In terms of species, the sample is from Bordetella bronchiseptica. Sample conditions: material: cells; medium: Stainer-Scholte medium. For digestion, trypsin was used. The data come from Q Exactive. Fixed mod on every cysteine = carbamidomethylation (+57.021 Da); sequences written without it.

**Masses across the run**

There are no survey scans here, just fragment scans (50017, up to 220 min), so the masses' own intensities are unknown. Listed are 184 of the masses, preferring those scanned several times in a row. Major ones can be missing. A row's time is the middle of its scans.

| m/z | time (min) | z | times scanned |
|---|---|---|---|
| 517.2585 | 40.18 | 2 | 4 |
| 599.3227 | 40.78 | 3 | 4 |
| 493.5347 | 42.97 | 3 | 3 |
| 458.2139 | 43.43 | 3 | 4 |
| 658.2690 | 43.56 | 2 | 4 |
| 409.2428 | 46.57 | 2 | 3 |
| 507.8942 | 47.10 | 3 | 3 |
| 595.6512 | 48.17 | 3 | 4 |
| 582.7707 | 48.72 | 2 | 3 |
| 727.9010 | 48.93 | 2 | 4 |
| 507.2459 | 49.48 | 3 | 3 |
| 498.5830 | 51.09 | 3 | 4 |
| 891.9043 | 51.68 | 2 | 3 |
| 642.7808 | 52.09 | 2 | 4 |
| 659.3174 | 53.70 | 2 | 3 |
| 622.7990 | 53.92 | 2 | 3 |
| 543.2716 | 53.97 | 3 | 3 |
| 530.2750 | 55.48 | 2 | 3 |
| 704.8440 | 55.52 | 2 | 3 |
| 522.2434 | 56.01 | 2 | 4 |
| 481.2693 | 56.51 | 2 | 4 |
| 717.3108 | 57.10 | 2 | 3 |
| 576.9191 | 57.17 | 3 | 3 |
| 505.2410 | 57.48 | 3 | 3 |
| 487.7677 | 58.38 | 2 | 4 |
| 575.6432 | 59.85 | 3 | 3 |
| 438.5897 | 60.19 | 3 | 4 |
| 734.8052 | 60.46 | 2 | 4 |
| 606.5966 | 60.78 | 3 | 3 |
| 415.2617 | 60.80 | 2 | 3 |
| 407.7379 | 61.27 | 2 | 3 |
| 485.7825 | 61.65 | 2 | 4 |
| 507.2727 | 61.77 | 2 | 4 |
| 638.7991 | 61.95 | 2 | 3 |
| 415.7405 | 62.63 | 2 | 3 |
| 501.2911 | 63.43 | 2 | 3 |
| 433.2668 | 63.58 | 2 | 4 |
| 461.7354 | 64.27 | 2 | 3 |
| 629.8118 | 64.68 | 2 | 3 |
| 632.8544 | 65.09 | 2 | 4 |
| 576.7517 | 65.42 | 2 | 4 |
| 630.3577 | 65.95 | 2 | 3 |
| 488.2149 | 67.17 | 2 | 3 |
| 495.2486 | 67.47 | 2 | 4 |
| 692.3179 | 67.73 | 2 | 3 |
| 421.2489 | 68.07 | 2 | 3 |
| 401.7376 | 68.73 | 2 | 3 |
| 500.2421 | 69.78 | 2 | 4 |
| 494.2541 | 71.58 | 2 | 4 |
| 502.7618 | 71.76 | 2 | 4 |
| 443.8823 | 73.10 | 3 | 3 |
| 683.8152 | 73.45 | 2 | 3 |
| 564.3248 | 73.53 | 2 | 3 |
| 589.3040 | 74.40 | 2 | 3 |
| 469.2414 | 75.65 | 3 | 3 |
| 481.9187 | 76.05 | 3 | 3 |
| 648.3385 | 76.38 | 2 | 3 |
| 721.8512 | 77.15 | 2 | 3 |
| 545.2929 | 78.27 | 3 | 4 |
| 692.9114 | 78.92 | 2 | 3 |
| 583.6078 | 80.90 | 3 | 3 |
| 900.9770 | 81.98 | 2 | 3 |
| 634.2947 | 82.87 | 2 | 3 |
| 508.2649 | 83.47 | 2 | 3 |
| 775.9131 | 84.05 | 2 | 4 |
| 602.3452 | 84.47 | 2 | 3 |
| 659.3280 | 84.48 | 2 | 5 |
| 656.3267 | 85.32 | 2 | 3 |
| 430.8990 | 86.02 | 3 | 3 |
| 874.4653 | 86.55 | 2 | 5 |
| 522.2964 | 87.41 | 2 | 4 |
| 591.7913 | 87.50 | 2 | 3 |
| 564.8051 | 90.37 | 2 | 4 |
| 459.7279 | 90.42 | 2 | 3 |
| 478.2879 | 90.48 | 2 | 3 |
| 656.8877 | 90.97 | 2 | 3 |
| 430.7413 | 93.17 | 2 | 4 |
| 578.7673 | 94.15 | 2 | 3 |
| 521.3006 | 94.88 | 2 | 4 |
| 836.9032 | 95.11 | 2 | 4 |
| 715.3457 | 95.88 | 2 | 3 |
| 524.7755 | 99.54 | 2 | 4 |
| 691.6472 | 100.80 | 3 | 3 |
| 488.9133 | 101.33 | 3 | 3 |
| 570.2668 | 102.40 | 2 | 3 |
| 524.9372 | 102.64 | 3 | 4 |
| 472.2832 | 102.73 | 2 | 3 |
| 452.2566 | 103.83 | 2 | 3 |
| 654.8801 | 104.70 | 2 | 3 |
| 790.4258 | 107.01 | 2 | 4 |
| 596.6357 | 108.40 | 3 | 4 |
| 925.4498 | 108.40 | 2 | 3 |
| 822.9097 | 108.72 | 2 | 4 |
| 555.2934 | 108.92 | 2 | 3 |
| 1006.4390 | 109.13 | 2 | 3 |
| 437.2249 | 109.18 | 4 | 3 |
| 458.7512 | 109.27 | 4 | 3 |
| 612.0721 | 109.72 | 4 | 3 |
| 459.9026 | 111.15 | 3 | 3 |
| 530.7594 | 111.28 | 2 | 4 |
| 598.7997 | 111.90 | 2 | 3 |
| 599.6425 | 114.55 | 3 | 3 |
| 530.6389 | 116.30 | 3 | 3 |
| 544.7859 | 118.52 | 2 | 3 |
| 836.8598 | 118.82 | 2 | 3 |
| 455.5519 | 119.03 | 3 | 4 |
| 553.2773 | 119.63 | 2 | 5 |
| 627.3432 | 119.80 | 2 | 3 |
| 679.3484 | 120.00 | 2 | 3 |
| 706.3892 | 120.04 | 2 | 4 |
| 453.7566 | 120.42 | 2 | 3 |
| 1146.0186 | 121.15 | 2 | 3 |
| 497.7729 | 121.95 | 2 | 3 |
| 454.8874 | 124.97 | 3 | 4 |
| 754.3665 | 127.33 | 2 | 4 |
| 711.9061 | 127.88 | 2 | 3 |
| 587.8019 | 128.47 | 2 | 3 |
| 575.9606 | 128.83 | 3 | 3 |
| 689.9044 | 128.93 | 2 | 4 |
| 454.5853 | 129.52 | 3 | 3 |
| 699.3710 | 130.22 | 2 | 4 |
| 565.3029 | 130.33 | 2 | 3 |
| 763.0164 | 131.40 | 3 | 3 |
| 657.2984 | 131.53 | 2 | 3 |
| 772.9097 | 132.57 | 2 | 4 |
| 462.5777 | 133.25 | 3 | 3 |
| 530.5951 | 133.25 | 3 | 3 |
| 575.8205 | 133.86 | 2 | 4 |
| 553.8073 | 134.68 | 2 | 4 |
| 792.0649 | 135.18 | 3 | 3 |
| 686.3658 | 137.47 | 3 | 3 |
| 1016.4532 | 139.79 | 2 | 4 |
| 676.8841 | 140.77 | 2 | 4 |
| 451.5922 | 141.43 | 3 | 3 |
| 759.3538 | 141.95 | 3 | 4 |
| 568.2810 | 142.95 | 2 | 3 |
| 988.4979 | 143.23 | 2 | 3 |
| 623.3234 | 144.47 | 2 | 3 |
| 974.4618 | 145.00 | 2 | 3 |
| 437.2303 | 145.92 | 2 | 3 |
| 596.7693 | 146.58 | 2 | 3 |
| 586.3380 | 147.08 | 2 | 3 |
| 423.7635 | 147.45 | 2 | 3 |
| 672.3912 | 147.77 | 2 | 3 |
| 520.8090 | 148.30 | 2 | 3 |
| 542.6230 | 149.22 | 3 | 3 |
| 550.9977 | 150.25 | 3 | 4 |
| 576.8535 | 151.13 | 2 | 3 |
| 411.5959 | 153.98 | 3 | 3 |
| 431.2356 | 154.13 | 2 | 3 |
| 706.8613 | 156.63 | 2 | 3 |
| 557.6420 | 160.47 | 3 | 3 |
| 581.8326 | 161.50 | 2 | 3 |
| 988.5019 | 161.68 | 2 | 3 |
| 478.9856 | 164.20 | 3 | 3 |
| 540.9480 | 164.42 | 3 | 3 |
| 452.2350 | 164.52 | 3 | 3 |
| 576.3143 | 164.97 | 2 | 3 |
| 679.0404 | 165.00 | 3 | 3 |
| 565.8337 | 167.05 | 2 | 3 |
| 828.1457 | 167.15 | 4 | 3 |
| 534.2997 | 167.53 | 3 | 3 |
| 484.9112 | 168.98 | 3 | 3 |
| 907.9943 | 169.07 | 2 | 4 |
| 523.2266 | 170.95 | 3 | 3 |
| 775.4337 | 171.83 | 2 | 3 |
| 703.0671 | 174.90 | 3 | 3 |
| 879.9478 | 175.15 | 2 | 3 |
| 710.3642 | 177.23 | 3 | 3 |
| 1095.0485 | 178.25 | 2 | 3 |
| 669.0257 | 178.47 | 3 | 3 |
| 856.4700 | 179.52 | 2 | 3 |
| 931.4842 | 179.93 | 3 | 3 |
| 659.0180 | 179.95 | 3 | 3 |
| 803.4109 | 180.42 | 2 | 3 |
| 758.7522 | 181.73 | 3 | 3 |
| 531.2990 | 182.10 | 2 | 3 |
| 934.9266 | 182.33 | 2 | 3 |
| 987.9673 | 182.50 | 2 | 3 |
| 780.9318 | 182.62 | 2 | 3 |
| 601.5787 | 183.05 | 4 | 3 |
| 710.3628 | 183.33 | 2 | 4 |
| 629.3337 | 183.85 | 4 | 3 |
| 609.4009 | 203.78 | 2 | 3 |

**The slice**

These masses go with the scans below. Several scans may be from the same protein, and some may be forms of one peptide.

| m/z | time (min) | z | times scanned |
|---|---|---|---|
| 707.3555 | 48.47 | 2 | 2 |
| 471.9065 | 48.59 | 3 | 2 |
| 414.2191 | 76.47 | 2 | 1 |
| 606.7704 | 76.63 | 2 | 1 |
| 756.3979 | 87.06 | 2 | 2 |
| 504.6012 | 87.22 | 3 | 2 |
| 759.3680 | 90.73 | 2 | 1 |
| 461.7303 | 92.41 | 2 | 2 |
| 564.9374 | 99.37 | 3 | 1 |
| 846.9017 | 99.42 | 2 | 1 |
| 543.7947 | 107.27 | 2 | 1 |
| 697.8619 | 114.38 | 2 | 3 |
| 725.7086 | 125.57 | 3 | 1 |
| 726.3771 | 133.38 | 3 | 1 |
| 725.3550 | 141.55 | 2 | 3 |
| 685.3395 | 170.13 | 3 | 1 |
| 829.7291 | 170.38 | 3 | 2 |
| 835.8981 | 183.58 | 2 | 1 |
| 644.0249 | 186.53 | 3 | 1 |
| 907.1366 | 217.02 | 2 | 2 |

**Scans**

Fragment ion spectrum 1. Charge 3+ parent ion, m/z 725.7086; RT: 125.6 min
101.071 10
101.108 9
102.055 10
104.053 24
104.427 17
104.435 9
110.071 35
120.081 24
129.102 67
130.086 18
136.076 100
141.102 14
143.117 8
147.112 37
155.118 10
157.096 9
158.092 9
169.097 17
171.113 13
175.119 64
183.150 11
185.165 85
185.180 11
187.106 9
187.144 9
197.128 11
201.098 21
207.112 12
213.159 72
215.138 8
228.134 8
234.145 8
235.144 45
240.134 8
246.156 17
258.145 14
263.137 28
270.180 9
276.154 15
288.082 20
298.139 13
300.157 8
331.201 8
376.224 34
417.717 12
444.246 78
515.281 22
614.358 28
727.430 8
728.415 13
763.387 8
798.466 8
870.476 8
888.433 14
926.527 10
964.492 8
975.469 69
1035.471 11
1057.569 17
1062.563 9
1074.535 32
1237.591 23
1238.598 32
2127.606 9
Ion assignments: 147.11 y1+ +K, 276.15 y2+ +E, 444.25 y4+ +PA, 515.28 y5+ +A, 258.15 y5++, 727.43 b7+, 798.47 b8+ +A, 926.53 b10+ +AG, 1057.57 b11+ +M, 129.10 y1-H2O+, 130.09 y1-NH3+, 155.12 b3-H2O++, 101.11 a1+, 101.07 immonium Q, 102.06 immonium E, 104.05 immonium M
Likeliest peptide: KVVGELTAAGMTM[Oxidation]NQIAPAEK (good)
Probable second peptide in the scan: IVYVSCNPGTLAR, charge 2, m/z 725.38; its peaks: 175.12 y1+, 213.16 b2+, 246.16 y2+, 376.22 b3+, 614.36 y6+, 888.43 y8+, 975.47 y9+, 1074.54 y10+, 1237.59 y11+

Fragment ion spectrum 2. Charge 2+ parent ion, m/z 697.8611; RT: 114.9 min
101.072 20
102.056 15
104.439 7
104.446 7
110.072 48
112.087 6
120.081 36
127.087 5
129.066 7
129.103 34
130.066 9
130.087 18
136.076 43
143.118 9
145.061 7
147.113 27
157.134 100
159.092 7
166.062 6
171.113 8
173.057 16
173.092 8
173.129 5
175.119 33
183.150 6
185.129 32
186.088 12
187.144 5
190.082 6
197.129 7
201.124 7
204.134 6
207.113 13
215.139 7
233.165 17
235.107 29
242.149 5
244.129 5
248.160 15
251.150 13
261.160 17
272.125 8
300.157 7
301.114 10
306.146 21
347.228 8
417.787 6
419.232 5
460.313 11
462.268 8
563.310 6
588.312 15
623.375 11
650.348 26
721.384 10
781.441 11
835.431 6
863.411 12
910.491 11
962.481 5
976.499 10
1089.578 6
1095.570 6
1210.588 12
Ion assignments: 147.11 y1+ +K, 248.16 y2+ +T, 347.23 y3+ +V, 460.31 y4+ +L, 623.38 y5+ +Y, 781.44 y7+ +SA, 910.49 y8+ +E, 1095.57 y10+ +GQ, 1210.59 y11+ +D, 185.13 b2+ +AI, 300.16 b3+ +D, 129.10 y1-H2O+, 130.09 y1-NH3+, 157.13 a2+, 301.11 internal DGQ, 101.07 immonium Q, 102.06 immonium E, 136.08 immonium Y
Likeliest peptide: AIDGQESAYLVTK (firm)

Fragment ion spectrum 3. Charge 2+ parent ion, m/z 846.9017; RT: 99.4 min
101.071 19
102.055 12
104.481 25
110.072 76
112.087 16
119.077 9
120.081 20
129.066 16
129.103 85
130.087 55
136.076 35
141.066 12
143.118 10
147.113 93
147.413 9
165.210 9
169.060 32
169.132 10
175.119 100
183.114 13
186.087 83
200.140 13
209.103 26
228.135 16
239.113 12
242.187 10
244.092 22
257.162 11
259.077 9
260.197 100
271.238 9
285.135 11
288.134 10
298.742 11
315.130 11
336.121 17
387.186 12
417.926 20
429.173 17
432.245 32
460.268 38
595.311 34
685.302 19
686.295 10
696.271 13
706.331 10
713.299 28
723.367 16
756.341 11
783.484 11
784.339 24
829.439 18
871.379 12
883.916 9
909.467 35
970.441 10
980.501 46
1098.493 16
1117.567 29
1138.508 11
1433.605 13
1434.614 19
Ion assignments: 147.11 y1+ +K, 260.20 y2+ +L, 432.25 y4+ +GD, 595.31 y5+ +Y, 723.37 y6+ +Q, 909.47 y8+ +SV, 980.50 y9+ +A, 1117.57 y10+ +H, 186.09 b2+ +GQ, 315.13 b3+ +E, 429.17 b4+ +N, 713.30 b6+ +FH, 784.34 b7+ +A, 970.44 b9+ +SV, 1098.49 b10+ +Q, 1433.61 b13+ +YGD, 129.10 y1-H2O+, 130.09 y1-NH3+, 242.19 y2-H2O+, 169.06 b2-NH3+, 696.27 b6-NH3+, 685.30 a6+, 756.34 a7+, 200.14 internal VQ-CO, 209.10 internal HA, 228.14 internal VQ, 244.09 internal EN, 285.14 internal FH, 336.12 internal YGD, 101.07 immonium Q, 102.06 immonium E, 110.07 immonium H, 120.08 immonium F, 136.08 immonium Y, 1434.61 b13+ isotope
Likeliest peptide: GQENFHASVQYGDLK (firm)

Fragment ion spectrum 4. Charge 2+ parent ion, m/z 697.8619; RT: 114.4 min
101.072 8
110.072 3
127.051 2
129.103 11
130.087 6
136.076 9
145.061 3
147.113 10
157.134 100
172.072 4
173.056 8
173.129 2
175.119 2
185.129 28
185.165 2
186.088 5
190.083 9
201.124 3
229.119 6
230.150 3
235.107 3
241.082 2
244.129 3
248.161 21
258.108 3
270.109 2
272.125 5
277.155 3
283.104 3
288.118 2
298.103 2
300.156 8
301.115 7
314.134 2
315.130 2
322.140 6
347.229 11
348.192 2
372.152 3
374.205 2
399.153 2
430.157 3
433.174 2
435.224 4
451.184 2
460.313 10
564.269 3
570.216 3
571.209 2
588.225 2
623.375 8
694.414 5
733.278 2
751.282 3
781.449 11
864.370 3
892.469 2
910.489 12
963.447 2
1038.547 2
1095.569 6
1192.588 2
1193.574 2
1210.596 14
The same precursor as scan 2. The peaks in common include scan 2's y2+, y3+, y4+, y5+, y7+, y8+, y10+ and y11+.
Ion assignments: 147.11 y1+ +K, 248.16 y2+ +T, 347.23 y3+ +V, 460.31 y4+ +L, 623.38 y5+ +Y, 694.41 y6+ +A, 781.45 y7+ +S, 910.49 y8+ +E, 1038.55 y9+ +Q, 1095.57 y10+ +G, 1210.60 y11+ +D, 185.13 b2+ +AI, 300.16 b3+ +D, 129.10 y1-H2O+, 130.09 y1-NH3+, 230.15 y2-H2O+, 1192.59 y11-H2O+, 1193.57 y11-NH3+, 157.13 a2+, 145.06 internal DG-CO, 173.06 internal DG, 173.13 internal VT-CO, 186.09 internal GQ, 201.12 internal VT, 229.12 internal ID, 235.11 internal AY, 258.11 internal QE, 270.11 internal ESA-H2O, 277.16 internal YL, 288.12 internal ESA, 301.12 internal DGQ, 315.13 internal GQE, 322.14 internal SAY, 348.19 internal AYL, 430.16 internal DGQE, 435.22 internal SAYL, 451.18 internal ESAY, 101.07 immonium Q, 136.08 immonium Y
Likeliest peptide: AIDGQESAYLVTK (firm)

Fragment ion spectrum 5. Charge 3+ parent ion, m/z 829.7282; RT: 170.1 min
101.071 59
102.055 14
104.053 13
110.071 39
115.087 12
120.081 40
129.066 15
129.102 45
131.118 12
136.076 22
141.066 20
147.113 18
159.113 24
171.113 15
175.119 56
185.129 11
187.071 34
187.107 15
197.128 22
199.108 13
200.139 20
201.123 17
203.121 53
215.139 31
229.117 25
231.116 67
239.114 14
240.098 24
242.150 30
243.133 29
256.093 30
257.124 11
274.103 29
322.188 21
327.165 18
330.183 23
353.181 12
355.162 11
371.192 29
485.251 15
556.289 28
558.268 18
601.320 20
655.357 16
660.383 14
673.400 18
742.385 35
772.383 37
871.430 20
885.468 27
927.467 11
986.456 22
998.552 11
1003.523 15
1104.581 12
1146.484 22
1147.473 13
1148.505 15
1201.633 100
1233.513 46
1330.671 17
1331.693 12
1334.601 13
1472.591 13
Ion assignments: 175.12 y1+ +R, 322.19 y2+ +F, 485.25 y3+ +Y, 556.29 y4+ +A, 655.36 y5+ +V, 742.39 y6+ +S, 871.43 y7+ +E, 986.46 y8+ +D, 1146.48 y9+ +C, 1233.51 y10+ +S, 201.12 b2+ +LS, 772.38 b7+, 885.47 b8+ +I, 998.55 b9+ +I, 101.07 immonium Q, 102.06 immonium E, 120.08 immonium F, 136.08 immonium Y
Likeliest peptide: LSKDEQAIIQQSCDESVAYFR (firm)

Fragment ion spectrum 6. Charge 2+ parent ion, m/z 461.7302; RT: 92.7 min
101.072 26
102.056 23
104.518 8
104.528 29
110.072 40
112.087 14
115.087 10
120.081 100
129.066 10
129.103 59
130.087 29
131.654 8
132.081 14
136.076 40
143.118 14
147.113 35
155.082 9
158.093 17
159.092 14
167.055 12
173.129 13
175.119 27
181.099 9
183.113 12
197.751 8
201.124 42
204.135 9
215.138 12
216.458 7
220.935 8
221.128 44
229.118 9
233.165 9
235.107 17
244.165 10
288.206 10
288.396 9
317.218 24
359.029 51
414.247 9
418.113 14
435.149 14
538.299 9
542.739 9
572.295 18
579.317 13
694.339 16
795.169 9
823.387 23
Ion assignments: 147.11 y1+ +K, 317.22 y3+ +GL, 579.32 y5+ +FD, 694.34 y6+ +D, 823.39 y7+ +E, 229.12 b2+ +VE, 129.10 y1-H2O+, 130.09 y1-NH3+, 201.12 a2+, 435.15 internal DFDG, 102.06 immonium E, 120.08 immonium F
Likeliest peptide: VEDFDGLK (firm)

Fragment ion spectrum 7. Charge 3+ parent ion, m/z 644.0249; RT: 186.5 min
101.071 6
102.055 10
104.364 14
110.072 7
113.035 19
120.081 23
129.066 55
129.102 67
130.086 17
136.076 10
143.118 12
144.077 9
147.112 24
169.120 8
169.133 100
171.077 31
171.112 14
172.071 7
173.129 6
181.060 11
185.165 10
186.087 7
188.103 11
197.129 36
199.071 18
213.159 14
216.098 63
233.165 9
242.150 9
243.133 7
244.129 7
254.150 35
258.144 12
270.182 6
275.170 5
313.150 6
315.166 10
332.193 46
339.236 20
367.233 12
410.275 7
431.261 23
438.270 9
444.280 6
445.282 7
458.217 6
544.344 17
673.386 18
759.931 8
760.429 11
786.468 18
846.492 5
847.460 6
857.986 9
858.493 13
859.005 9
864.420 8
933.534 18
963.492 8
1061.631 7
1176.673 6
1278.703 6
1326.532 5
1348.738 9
Ion assignments: 147.11 y1+ +K, 275.17 y2+ +Q, 332.19 y3+ +G, 431.26 y4+ +V, 544.34 y5+ +L, 673.39 y6+ +E, 786.47 y7+ +I, 933.53 y8+ +F, 1061.63 y9+ +K, 1348.74 y12+ +ATD, 759.93 y14++ +GL, 857.99 y16++ +PV, 216.10 b2+ +TN, 313.15 b3+ +P, 129.10 y1-H2O+, 130.09 y1-NH3+, 258.14 y2-NH3+, 315.17 y3-NH3+, 199.07 b2-NH3+, 188.10 a2+, 242.15 internal GLA, 254.15 internal PVG, 270.18 internal VGL, 367.23 internal PVGL, 438.27 internal PVGLA, 101.07 immonium Q, 102.06 immonium E, 120.08 immonium F, 760.43 y14++ isotope, 858.49 y16++ isotope
Likeliest peptide: TNPVGLATDKFIELVGQK (firm)

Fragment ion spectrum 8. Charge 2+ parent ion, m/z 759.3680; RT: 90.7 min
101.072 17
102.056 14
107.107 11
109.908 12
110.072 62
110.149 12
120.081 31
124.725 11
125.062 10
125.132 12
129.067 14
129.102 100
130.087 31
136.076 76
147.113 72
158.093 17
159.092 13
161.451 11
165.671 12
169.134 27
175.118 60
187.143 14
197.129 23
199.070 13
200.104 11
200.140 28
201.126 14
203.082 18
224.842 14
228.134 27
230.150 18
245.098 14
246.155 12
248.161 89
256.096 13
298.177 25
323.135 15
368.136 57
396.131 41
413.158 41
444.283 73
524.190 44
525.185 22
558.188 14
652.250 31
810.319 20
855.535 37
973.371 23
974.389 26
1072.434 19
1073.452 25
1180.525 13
Ion assignments: none
Likeliest peptide: unidentified

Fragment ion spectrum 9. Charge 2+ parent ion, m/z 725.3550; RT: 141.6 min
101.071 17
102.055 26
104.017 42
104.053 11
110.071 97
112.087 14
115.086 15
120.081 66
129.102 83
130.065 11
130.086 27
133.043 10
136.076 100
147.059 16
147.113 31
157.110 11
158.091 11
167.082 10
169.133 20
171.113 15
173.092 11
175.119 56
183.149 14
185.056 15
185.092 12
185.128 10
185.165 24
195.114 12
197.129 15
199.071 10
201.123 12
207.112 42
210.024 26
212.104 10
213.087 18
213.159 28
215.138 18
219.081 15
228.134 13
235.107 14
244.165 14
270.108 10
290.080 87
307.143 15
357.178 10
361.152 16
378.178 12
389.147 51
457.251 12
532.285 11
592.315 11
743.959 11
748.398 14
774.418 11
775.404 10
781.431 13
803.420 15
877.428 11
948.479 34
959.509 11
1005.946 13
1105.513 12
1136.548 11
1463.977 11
Ion assignments: none
Likeliest peptide: no confident match

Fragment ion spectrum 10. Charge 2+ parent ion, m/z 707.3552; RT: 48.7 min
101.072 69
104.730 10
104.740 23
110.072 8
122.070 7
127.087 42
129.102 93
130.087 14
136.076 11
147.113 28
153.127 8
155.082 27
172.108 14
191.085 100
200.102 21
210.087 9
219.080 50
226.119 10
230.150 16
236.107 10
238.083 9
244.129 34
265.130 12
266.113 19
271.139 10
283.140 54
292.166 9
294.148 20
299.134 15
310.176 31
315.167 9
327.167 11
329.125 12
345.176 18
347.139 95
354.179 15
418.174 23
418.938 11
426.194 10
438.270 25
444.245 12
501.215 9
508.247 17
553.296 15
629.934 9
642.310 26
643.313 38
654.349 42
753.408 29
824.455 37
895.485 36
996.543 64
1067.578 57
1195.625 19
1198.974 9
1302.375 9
Ion assignments: 147.11 y1+ +K, 310.18 y2+ +Y, 438.27 y3+ +K, 553.30 y4+ +D, 654.35 y5+ +T, 753.41 y6+ +V, 824.46 y7+ +A, 895.49 y8+ +A, 996.54 y9+ +T, 1067.58 y10+ +A, 1195.63 y11+ +Q, 219.08 b2+ +M[Oxidation]A, 347.14 b3+ +Q, 418.17 b4+ +A, 129.10 y1-H2O+, 130.09 y1-NH3+, 292.17 y2-H2O+, 155.08 b2-CH4SO+, 283.14 b3-CH4SO+, 329.13 b3-H2O+, 354.18 b4-CH4SO+, 501.22 b5-H2O+, 191.09 a2+, 172.11 internal AQ-CO, 200.10 internal AQ, 244.13 internal DK, 271.14 internal AQA, 315.17 internal ATAA, 327.17 internal TDK-H2O, 345.18 internal TDK, 444.25 internal VTDK, 101.07 immonium Q, 136.08 immonium Y
Likeliest peptide: M[Oxidation]AQATAAVTDKYK (firm)

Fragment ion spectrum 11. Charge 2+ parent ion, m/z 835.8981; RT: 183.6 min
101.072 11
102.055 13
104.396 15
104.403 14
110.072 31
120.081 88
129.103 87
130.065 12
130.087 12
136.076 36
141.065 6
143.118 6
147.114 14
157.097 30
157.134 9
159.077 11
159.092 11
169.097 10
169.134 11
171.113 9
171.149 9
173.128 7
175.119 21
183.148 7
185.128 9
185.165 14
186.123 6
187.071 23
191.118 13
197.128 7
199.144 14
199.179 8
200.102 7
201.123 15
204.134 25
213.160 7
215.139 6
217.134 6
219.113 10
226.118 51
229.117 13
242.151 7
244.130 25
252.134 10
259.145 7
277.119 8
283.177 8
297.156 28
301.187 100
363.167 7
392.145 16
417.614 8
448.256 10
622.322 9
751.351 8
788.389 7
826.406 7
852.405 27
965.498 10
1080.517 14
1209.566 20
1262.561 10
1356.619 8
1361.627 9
Ion assignments: none
Likeliest peptide: none found

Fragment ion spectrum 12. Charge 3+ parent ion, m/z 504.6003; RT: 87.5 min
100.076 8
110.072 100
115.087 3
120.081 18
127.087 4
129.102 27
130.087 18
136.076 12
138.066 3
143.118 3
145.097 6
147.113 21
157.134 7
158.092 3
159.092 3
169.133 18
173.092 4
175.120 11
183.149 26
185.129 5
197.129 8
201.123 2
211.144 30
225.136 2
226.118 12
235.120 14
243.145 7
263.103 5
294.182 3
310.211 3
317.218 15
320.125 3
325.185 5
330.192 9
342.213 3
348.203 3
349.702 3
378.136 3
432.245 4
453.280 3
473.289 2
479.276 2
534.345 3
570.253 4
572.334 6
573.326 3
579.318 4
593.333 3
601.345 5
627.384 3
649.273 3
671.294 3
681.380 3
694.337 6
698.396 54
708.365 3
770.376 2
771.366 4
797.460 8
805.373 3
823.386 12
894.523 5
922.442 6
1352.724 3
Compared with scan 6, the neutral mass is about 589.33 Da heavier. Shared peaks include scan 6's y1+, y3+, y5+, y6+ and y7+.
Ion assignments: 147.11 y1+ +K, 317.22 y3+ +GL, 432.25 y4+ +D, 579.32 y5+ +F, 694.34 y6+ +D, 823.39 y7+ +E, 922.44 y8+ +V, 235.12 b2+ +HP, 348.20 b3+ +I, 129.10 y1-H2O+, 130.09 y1-NH3+, 805.37 y7-H2O+, 330.19 b3-H2O+, 572.33 b5-H2O+, 573.33 b5-NH3+, 183.15 internal PI-CO, 211.14 internal PI, 243.15 internal NK, 263.10 internal DF, 320.13 internal FDG, 325.19 internal PIN, 342.21 internal NKV, 453.28 internal PINK, 110.07 immonium H, 120.08 immonium F
Likeliest peptide: HPINKVEDFDGLK (firm)

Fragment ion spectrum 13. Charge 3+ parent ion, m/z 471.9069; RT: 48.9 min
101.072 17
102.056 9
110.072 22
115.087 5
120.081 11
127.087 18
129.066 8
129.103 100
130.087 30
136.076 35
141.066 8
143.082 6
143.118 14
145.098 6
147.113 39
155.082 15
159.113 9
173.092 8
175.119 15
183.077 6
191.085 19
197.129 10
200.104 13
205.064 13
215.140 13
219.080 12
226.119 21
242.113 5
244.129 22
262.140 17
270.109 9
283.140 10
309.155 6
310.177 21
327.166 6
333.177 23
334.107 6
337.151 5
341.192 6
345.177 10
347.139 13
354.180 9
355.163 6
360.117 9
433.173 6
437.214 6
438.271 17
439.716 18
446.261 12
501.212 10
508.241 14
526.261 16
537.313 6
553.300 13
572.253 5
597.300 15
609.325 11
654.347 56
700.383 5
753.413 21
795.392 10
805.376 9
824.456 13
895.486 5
Same neutral mass as scan 10, in a different charge state and at about the same time. Recurring here: scan 10's y1+, y2+, y3+, y4+, y5+, y6+, y7+ and y8+.
Ion assignments: 147.11 y1+ +K, 310.18 y2+ +Y, 438.27 y3+ +K, 553.30 y4+ +D, 654.35 y5+ +T, 753.41 y6+ +V, 824.46 y7+ +A, 895.49 y8+ +A, 219.08 b2+ +M[Oxidation]A, 347.14 b3+ +Q, 129.10 y1-H2O+, 130.09 y1-NH3+, 155.08 b2-CH4SO+, 283.14 b3-CH4SO+, 354.18 b4-CH4SO+, 501.21 b5-H2O+, 526.26 b6-CH4SO+, 572.25 b6-H2O+, 597.30 b7-CH4SO+, 191.09 a2+, 226.12 internal ATA-H2O, 244.13 internal ATA, 327.17 internal TDK-H2O, 345.18 internal TDK, 508.24 internal TDKY, 101.07 immonium Q, 136.08 immonium Y
Likeliest peptide: M[Oxidation]AQATAAVTDKYK (firm)

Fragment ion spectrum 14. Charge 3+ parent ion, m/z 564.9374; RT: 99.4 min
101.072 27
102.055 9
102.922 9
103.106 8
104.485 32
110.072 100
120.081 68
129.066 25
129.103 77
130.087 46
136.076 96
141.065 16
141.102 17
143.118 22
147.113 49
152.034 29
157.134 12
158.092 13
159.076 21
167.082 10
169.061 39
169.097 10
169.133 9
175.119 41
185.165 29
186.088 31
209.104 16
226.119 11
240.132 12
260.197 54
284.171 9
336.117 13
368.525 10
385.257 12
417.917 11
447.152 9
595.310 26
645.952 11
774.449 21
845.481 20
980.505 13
Same neutral mass as scan 3, in a different charge state and at about the same time. The peaks in common include that scan's b2+, y1+, y2+, y5+ and y9+.
Ion assignments: 147.11 y1+ +K, 260.20 y2+ +L, 595.31 y5+ +YGD, 980.51 y9+, 186.09 b2+ +GQ, 129.10 y1-H2O+, 130.09 y1-NH3+, 169.06 b2-NH3+, 158.09 a2+, 141.07 internal AS-H2O, 159.08 internal AS, 209.10 internal HA, 336.12 internal YGD, 101.07 immonium Q, 102.06 immonium E, 110.07 immonium H, 120.08 immonium F, 136.08 immonium Y
Likeliest peptide: GQENFHASVQYGDLK (good)

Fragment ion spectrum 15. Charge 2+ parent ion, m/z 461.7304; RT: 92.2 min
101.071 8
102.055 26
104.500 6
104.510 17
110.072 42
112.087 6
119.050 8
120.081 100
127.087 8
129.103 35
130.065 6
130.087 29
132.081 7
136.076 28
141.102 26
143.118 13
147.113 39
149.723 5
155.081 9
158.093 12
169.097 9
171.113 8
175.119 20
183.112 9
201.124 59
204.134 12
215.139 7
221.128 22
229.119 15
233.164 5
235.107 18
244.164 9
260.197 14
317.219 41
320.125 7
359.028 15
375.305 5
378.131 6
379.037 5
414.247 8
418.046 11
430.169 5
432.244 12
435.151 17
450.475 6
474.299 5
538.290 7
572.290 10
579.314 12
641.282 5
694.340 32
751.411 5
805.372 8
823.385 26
Same precursor as scan 6. The peaks in common include that scan's b2+, y1+, y3+, y5+, y6+ and y7+.
Ion assignments: 147.11 y1+ +K, 260.20 y2+ +L, 317.22 y3+ +G, 432.24 y4+ +D, 579.31 y5+ +F, 694.34 y6+ +D, 823.39 y7+ +E, 229.12 b2+ +VE, 129.10 y1-H2O+, 130.09 y1-NH3+, 805.37 y7-H2O+, 201.12 a2+, 143.12 internal GL-CO, 171.11 internal GL, 320.13 internal FDG, 378.13 internal DFD, 435.15 internal DFDG, 102.06 immonium E, 120.08 immonium F
Likeliest peptide: VEDFDGLK (firm)

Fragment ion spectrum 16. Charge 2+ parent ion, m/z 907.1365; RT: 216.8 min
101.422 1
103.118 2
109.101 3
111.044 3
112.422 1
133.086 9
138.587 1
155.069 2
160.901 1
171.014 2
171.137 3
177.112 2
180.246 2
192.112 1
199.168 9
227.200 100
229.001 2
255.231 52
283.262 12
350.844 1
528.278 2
Ion assignments: none
Likeliest peptide: no confident match

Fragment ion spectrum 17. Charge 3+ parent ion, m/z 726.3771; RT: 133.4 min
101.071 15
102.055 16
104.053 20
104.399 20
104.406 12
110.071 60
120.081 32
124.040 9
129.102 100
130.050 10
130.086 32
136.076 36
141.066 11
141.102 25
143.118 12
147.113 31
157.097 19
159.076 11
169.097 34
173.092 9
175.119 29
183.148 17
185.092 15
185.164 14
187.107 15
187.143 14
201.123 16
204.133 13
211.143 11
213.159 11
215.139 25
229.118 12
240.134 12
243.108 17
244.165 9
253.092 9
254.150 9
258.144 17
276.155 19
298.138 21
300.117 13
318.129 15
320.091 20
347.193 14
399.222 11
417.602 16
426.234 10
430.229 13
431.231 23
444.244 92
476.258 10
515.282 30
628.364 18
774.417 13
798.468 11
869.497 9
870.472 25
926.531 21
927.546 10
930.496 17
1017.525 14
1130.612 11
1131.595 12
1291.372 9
Ion assignments: 147.11 y1+ +K, 276.16 y2+ +E, 347.19 y3+ +A, 444.24 y4+ +P, 515.28 y5+ +A, 258.14 y5++, 628.36 y6+ +I, 870.47 y8+ +NQ, 798.47 b8+, 926.53 b10+ +AG, 129.10 y1-H2O+, 130.09 y1-NH3+, 426.23 y4-H2O+, 211.14 b2-NH3+, 240.13 internal APA, 298.14 internal PAE, 399.22 internal VGEL, 101.07 immonium Q, 102.06 immonium E, 104.05 immonium M
Likeliest peptide: KVVGELTAAGMTM[Oxidation]NQIAPAEK at M+2 (fair); KVVGELTAAGM[Oxidation]TMNQIAPAEK at M+2 (speculative)
Too few site-determining ions to place the modification firmly.

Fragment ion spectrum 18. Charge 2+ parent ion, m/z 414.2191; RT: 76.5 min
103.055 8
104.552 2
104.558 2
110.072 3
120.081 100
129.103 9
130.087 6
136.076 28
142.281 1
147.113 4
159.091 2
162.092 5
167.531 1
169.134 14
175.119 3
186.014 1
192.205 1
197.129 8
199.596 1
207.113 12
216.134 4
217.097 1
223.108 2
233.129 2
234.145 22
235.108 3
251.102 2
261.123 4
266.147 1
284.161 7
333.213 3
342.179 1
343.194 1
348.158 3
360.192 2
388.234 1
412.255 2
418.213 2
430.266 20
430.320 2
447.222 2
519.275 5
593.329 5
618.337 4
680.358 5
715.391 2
Ion assignments: 147.11 y1+ +K, 234.15 y2+ +S, 333.21 y3+ +V, 430.27 y4+ +P, 593.33 y5+ +Y, 680.36 y6+ +S, 235.11 b2+ +FS, 129.10 y1-H2O+, 130.09 y1-NH3+, 216.13 y2-H2O+, 412.26 y4-H2O+, 217.10 b2-H2O+, 207.11 a2+, 169.13 internal PV-CO, 197.13 internal PV, 223.11 internal SY-CO, 233.13 internal YP-CO, 251.10 internal SY, 261.12 internal YP, 266.15 internal PVS-H2O, 284.16 internal PVS, 348.16 internal SYP, 360.19 internal YPV, 447.22 internal SYPV, 120.08 immonium F, 136.08 immonium Y
Likeliest peptide: FSYPVSK (firm)

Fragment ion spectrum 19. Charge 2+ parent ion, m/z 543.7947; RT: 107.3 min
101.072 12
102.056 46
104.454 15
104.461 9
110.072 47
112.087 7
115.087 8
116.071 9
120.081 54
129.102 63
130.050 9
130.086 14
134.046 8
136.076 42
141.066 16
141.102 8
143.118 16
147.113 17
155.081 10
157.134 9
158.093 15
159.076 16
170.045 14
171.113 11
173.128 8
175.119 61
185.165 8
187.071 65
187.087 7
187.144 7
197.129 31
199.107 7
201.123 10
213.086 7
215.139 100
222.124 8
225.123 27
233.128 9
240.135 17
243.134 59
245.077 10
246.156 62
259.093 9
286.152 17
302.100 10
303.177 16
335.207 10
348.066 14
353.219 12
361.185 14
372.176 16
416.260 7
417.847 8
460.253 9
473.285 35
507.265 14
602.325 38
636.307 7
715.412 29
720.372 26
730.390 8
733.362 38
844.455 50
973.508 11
Ion assignments: 175.12 y1+ +R, 246.16 y2+ +A, 303.18 y3+ +G, 416.26 y4+ +I, 473.29 y5+ +G, 602.33 y6+ +E, 715.41 y7+ +I, 844.46 y8+ +E, 973.51 y9+ +E, 243.13 b2+ +LE, 372.18 b3+ +E, 158.09 y1-NH3+, 286.15 y3-NH3+, 225.12 b2-H2O+, 215.14 a2+, 102.06 immonium E, 112.09 immonium R-NH3
Likeliest peptide: LEEIEGIGAR (firm)

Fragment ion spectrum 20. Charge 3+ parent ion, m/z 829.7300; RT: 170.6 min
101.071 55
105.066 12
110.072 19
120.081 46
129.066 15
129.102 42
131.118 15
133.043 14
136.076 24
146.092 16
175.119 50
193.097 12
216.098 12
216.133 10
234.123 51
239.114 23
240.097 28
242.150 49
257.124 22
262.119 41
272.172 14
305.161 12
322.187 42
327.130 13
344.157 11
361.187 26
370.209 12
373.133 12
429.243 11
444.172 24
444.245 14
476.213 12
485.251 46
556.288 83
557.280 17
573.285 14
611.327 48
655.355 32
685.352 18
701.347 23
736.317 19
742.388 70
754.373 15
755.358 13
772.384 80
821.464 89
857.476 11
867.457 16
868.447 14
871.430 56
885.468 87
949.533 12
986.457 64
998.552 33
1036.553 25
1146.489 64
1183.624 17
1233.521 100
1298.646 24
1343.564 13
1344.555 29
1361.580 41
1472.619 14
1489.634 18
The same precursor as scan 5. Recurring here: that scan's y3+, y4+, y5+, y6+, y7+, y8+, y9+ and y10+.
Ion assignments: 175.12 y1+ +R, 322.19 y2+ +F, 485.25 y3+ +Y, 556.29 y4+ +A, 655.36 y5+ +V, 742.39 y6+ +S, 871.43 y7+ +E, 986.46 y8+ +D, 1146.49 y9+ +C, 1233.52 y10+ +S, 1361.58 y11+ +Q, 1489.63 y12+ +Q, 444.25 b4+, 573.29 b5+ +E, 701.35 b6+ +Q, 772.38 b7+ +A, 885.47 b8+ +I, 998.55 b9+ +I, 305.16 y2-NH3+, 1343.56 y11-H2O+, 1344.56 y11-NH3+, 1472.62 y12-NH3+, 736.32 y12-H2O++, 754.37 b7-H2O+, 755.36 b7-NH3+, 867.46 b8-H2O+, 868.45 b8-NH3+, 857.48 a8+, 216.10 internal QS, 216.13 internal SK, 242.15 internal IQ, 257.12 internal QQ, 344.16 internal QQS, 370.21 internal IQQ, 373.13 internal DEQ, 444.17 internal DEQA, 101.07 immonium Q, 120.08 immonium F, 133.04 immonium C(cam), 136.08 immonium Y
Likeliest peptide: LSKDEQAIIQQSCDESVAYFR (firm)

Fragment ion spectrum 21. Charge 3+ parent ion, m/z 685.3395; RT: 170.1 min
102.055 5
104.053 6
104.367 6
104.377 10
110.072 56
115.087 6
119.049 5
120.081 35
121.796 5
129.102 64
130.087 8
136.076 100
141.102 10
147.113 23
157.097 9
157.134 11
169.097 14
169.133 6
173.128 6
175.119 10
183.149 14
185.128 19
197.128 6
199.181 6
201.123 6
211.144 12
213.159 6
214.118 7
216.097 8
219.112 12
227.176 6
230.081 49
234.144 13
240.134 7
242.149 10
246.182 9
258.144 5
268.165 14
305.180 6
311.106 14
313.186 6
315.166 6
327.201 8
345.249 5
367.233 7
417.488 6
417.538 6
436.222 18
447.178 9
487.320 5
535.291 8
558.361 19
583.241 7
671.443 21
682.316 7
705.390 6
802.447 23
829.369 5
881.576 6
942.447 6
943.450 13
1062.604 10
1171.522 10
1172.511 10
Ion assignments: 147.11 y1+ +K, 234.14 y2+ +S, 305.18 y3+ +A, 436.22 y4+ +M, 535.29 y5+ +V, 705.39 y7+ +AV, 802.45 y8+ +P, 1062.60 y10+ +FL, 311.11 b2+ +YM[Oxidation], 447.18 b7++, 129.10 y1-H2O+, 130.09 y1-NH3+, 268.17 internal PAV, 367.23 internal PAVV, 102.06 immonium E, 104.05 immonium M, 110.07 immonium H, 120.08 immonium F, 136.08 immonium Y
Likeliest peptide: YM[Oxidation]TETNHVFLPAVVMASK (firm)
Probable second peptide in the scan: GVTFNAHGGDTNPLIAAAVVK, charge 3, m/z 684.70; its peaks: 157.10 b2+, 246.18 y2+, 258.14 b3+, 345.25 y3+, 487.32 y5+, 558.36 y6+, 671.44 y7+, 881.58 y9+

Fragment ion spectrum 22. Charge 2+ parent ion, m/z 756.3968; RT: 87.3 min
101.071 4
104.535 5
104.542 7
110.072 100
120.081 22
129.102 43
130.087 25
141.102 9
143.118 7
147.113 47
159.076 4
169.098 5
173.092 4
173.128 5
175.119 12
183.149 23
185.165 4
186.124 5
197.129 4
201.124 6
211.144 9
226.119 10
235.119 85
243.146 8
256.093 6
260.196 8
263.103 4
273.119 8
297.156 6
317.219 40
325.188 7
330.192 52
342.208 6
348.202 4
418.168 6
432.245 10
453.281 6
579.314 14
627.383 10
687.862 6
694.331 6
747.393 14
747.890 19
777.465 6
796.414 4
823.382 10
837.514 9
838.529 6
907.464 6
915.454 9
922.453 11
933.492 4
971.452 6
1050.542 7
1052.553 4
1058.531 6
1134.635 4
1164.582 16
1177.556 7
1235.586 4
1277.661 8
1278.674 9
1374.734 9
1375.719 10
The same neutral mass as scan 12, at another charge and at about the same time. The peaks in common include scan 12's b3+, y1+, y3+, y4+, y5+, y6+, y7+ and y8+.
Ion assignments: 147.11 y1+ +K, 260.20 y2+ +L, 317.22 y3+ +G, 432.25 y4+ +D, 579.31 y5+ +F, 694.33 y6+ +D, 823.38 y7+ +E, 922.45 y8+ +V, 1050.54 y9+ +K, 1164.58 y10+ +N, 1277.66 y11+ +I, 1374.73 y12+ +P, 687.86 y12++, 235.12 b2+ +HP, 348.20 b3+ +I, 933.49 b8+, 129.10 y1-H2O+, 130.09 y1-NH3+, 330.19 b3-H2O+, 915.45 b8-H2O+, 1177.56 b10-H2O+, 1235.59 b11-NH3+, 747.39 p-H2O++, 747.89 p-NH3++, 183.15 internal PI-CO, 211.14 internal PI, 243.15 internal NK, 263.10 internal DF, 325.19 internal PIN, 453.28 internal PINK, 110.07 immonium H, 120.08 immonium F, 1278.67 y11+ isotope
Likeliest peptide: HPINKVEDFDGLK (firm)

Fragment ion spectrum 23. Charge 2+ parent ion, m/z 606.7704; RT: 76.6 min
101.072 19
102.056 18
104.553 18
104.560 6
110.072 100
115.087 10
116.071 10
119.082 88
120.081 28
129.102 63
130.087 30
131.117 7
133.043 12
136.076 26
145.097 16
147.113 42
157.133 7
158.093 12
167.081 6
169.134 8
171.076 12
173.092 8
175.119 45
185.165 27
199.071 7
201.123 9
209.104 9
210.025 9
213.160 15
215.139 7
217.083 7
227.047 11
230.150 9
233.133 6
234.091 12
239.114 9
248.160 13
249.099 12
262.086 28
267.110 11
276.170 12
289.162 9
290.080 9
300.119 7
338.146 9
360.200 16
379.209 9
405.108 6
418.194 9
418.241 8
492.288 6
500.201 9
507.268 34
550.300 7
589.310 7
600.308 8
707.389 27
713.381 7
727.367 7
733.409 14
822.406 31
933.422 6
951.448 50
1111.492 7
Ion assignments: 175.12 y1+ +R, 289.16 y2+ +N, 360.20 y3+ +A, 507.27 y4+ +F, 707.39 y6+ +TV, 822.41 y7+ +D, 951.45 y8+ +E, 1111.49 y9+ +C, 262.09 b2+ +TC, 158.09 y1-NH3+, 589.31 y5-NH3+, 234.09 a2+, 405.11 internal CED, 102.06 immonium E, 120.08 immonium F, 133.04 immonium C(cam)
Likeliest peptide: TCEDTVFANR (firm)

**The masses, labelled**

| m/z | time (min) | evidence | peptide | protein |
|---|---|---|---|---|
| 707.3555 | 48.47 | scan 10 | M[Oxidation]AQATAAVTDKYK | TRAP transporter solute receptor, DctP family (A0ABR4R806) |
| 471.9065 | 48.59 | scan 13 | M[Oxidation]AQATAAVTDKYK | TRAP transporter solute receptor, DctP family (A0ABR4R806) |
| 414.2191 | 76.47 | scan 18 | FSYPVSK | TRAP transporter solute receptor, DctP family (A0ABR4R806) |
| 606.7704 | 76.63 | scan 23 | TCEDTVFANR | uvrC |
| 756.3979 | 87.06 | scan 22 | HPINKVEDFDGLK | TRAP transporter solute receptor, DctP family (A0ABR4R806) |
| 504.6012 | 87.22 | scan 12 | HPINKVEDFDGLK | TRAP transporter solute receptor, DctP family (A0ABR4R806) |
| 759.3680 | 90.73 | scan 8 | unknown | - |
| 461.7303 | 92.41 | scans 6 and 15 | VEDFDGLK | TRAP transporter solute receptor, DctP family (A0ABR4R806) |
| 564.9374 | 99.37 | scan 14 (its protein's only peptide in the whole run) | GQENFHASVQYGDLK | Uncharacterized protein (A0A0H3LWE8) (rests on one peptide) |
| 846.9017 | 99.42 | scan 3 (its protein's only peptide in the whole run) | GQENFHASVQYGDLK | Uncharacterized protein (A0A0H3LWE8) (rests on one peptide) |
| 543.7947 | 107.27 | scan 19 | LEEIEGIGAR | uvrC |
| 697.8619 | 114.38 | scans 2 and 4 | AIDGQESAYLVTK | TRAP transporter solute receptor, DctP family (A0ABR4R806) |
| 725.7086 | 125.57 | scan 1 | KVVGELTAAGMTM[Oxidation]NQIAPAEK | TRAP transporter solute receptor, DctP family (A0ABR4R806) |
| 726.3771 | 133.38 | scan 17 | KVVGELTAAGMTM[Oxidation]NQIAPAEK at M+2 (site uncertain) | TRAP transporter solute receptor, DctP family (A0ABR4R806) |
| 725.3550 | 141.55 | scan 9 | unknown | - |
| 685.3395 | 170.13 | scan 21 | YM[Oxidation]TETNHVFLPAVVMASK | TRAP transporter solute receptor, DctP family (A0ABR4R806) |
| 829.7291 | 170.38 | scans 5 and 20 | LSKDEQAIIQQSCDESVAYFR | TRAP transporter solute receptor, DctP family (A0ABR4R806) |
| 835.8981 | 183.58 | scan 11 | unknown | - |
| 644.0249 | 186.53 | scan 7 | TNPVGLATDKFIELVGQK | TRAP transporter solute receptor, DctP family (A0ABR4R806) |
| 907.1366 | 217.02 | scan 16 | unknown | - |

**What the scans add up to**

- Scans 1, 2, 4, 5, 6, 7, 10, 12, 13, 15, 17, 18, 20, 21 and 22: 9 peptides of TRAP transporter solute receptor, DctP family (L490_1293, A0ABR4R806). These scans cover residues 36-60, 161-173, 209-221, 231-248, 254-274, 283-303 and 306-318 of its 338 residues.
- Scans 19 and 23: 2 peptides of UvrABC system protein C (uvrC, Q7WH66). These scans cover residues 153-162 and 557-566 of its 609 residues.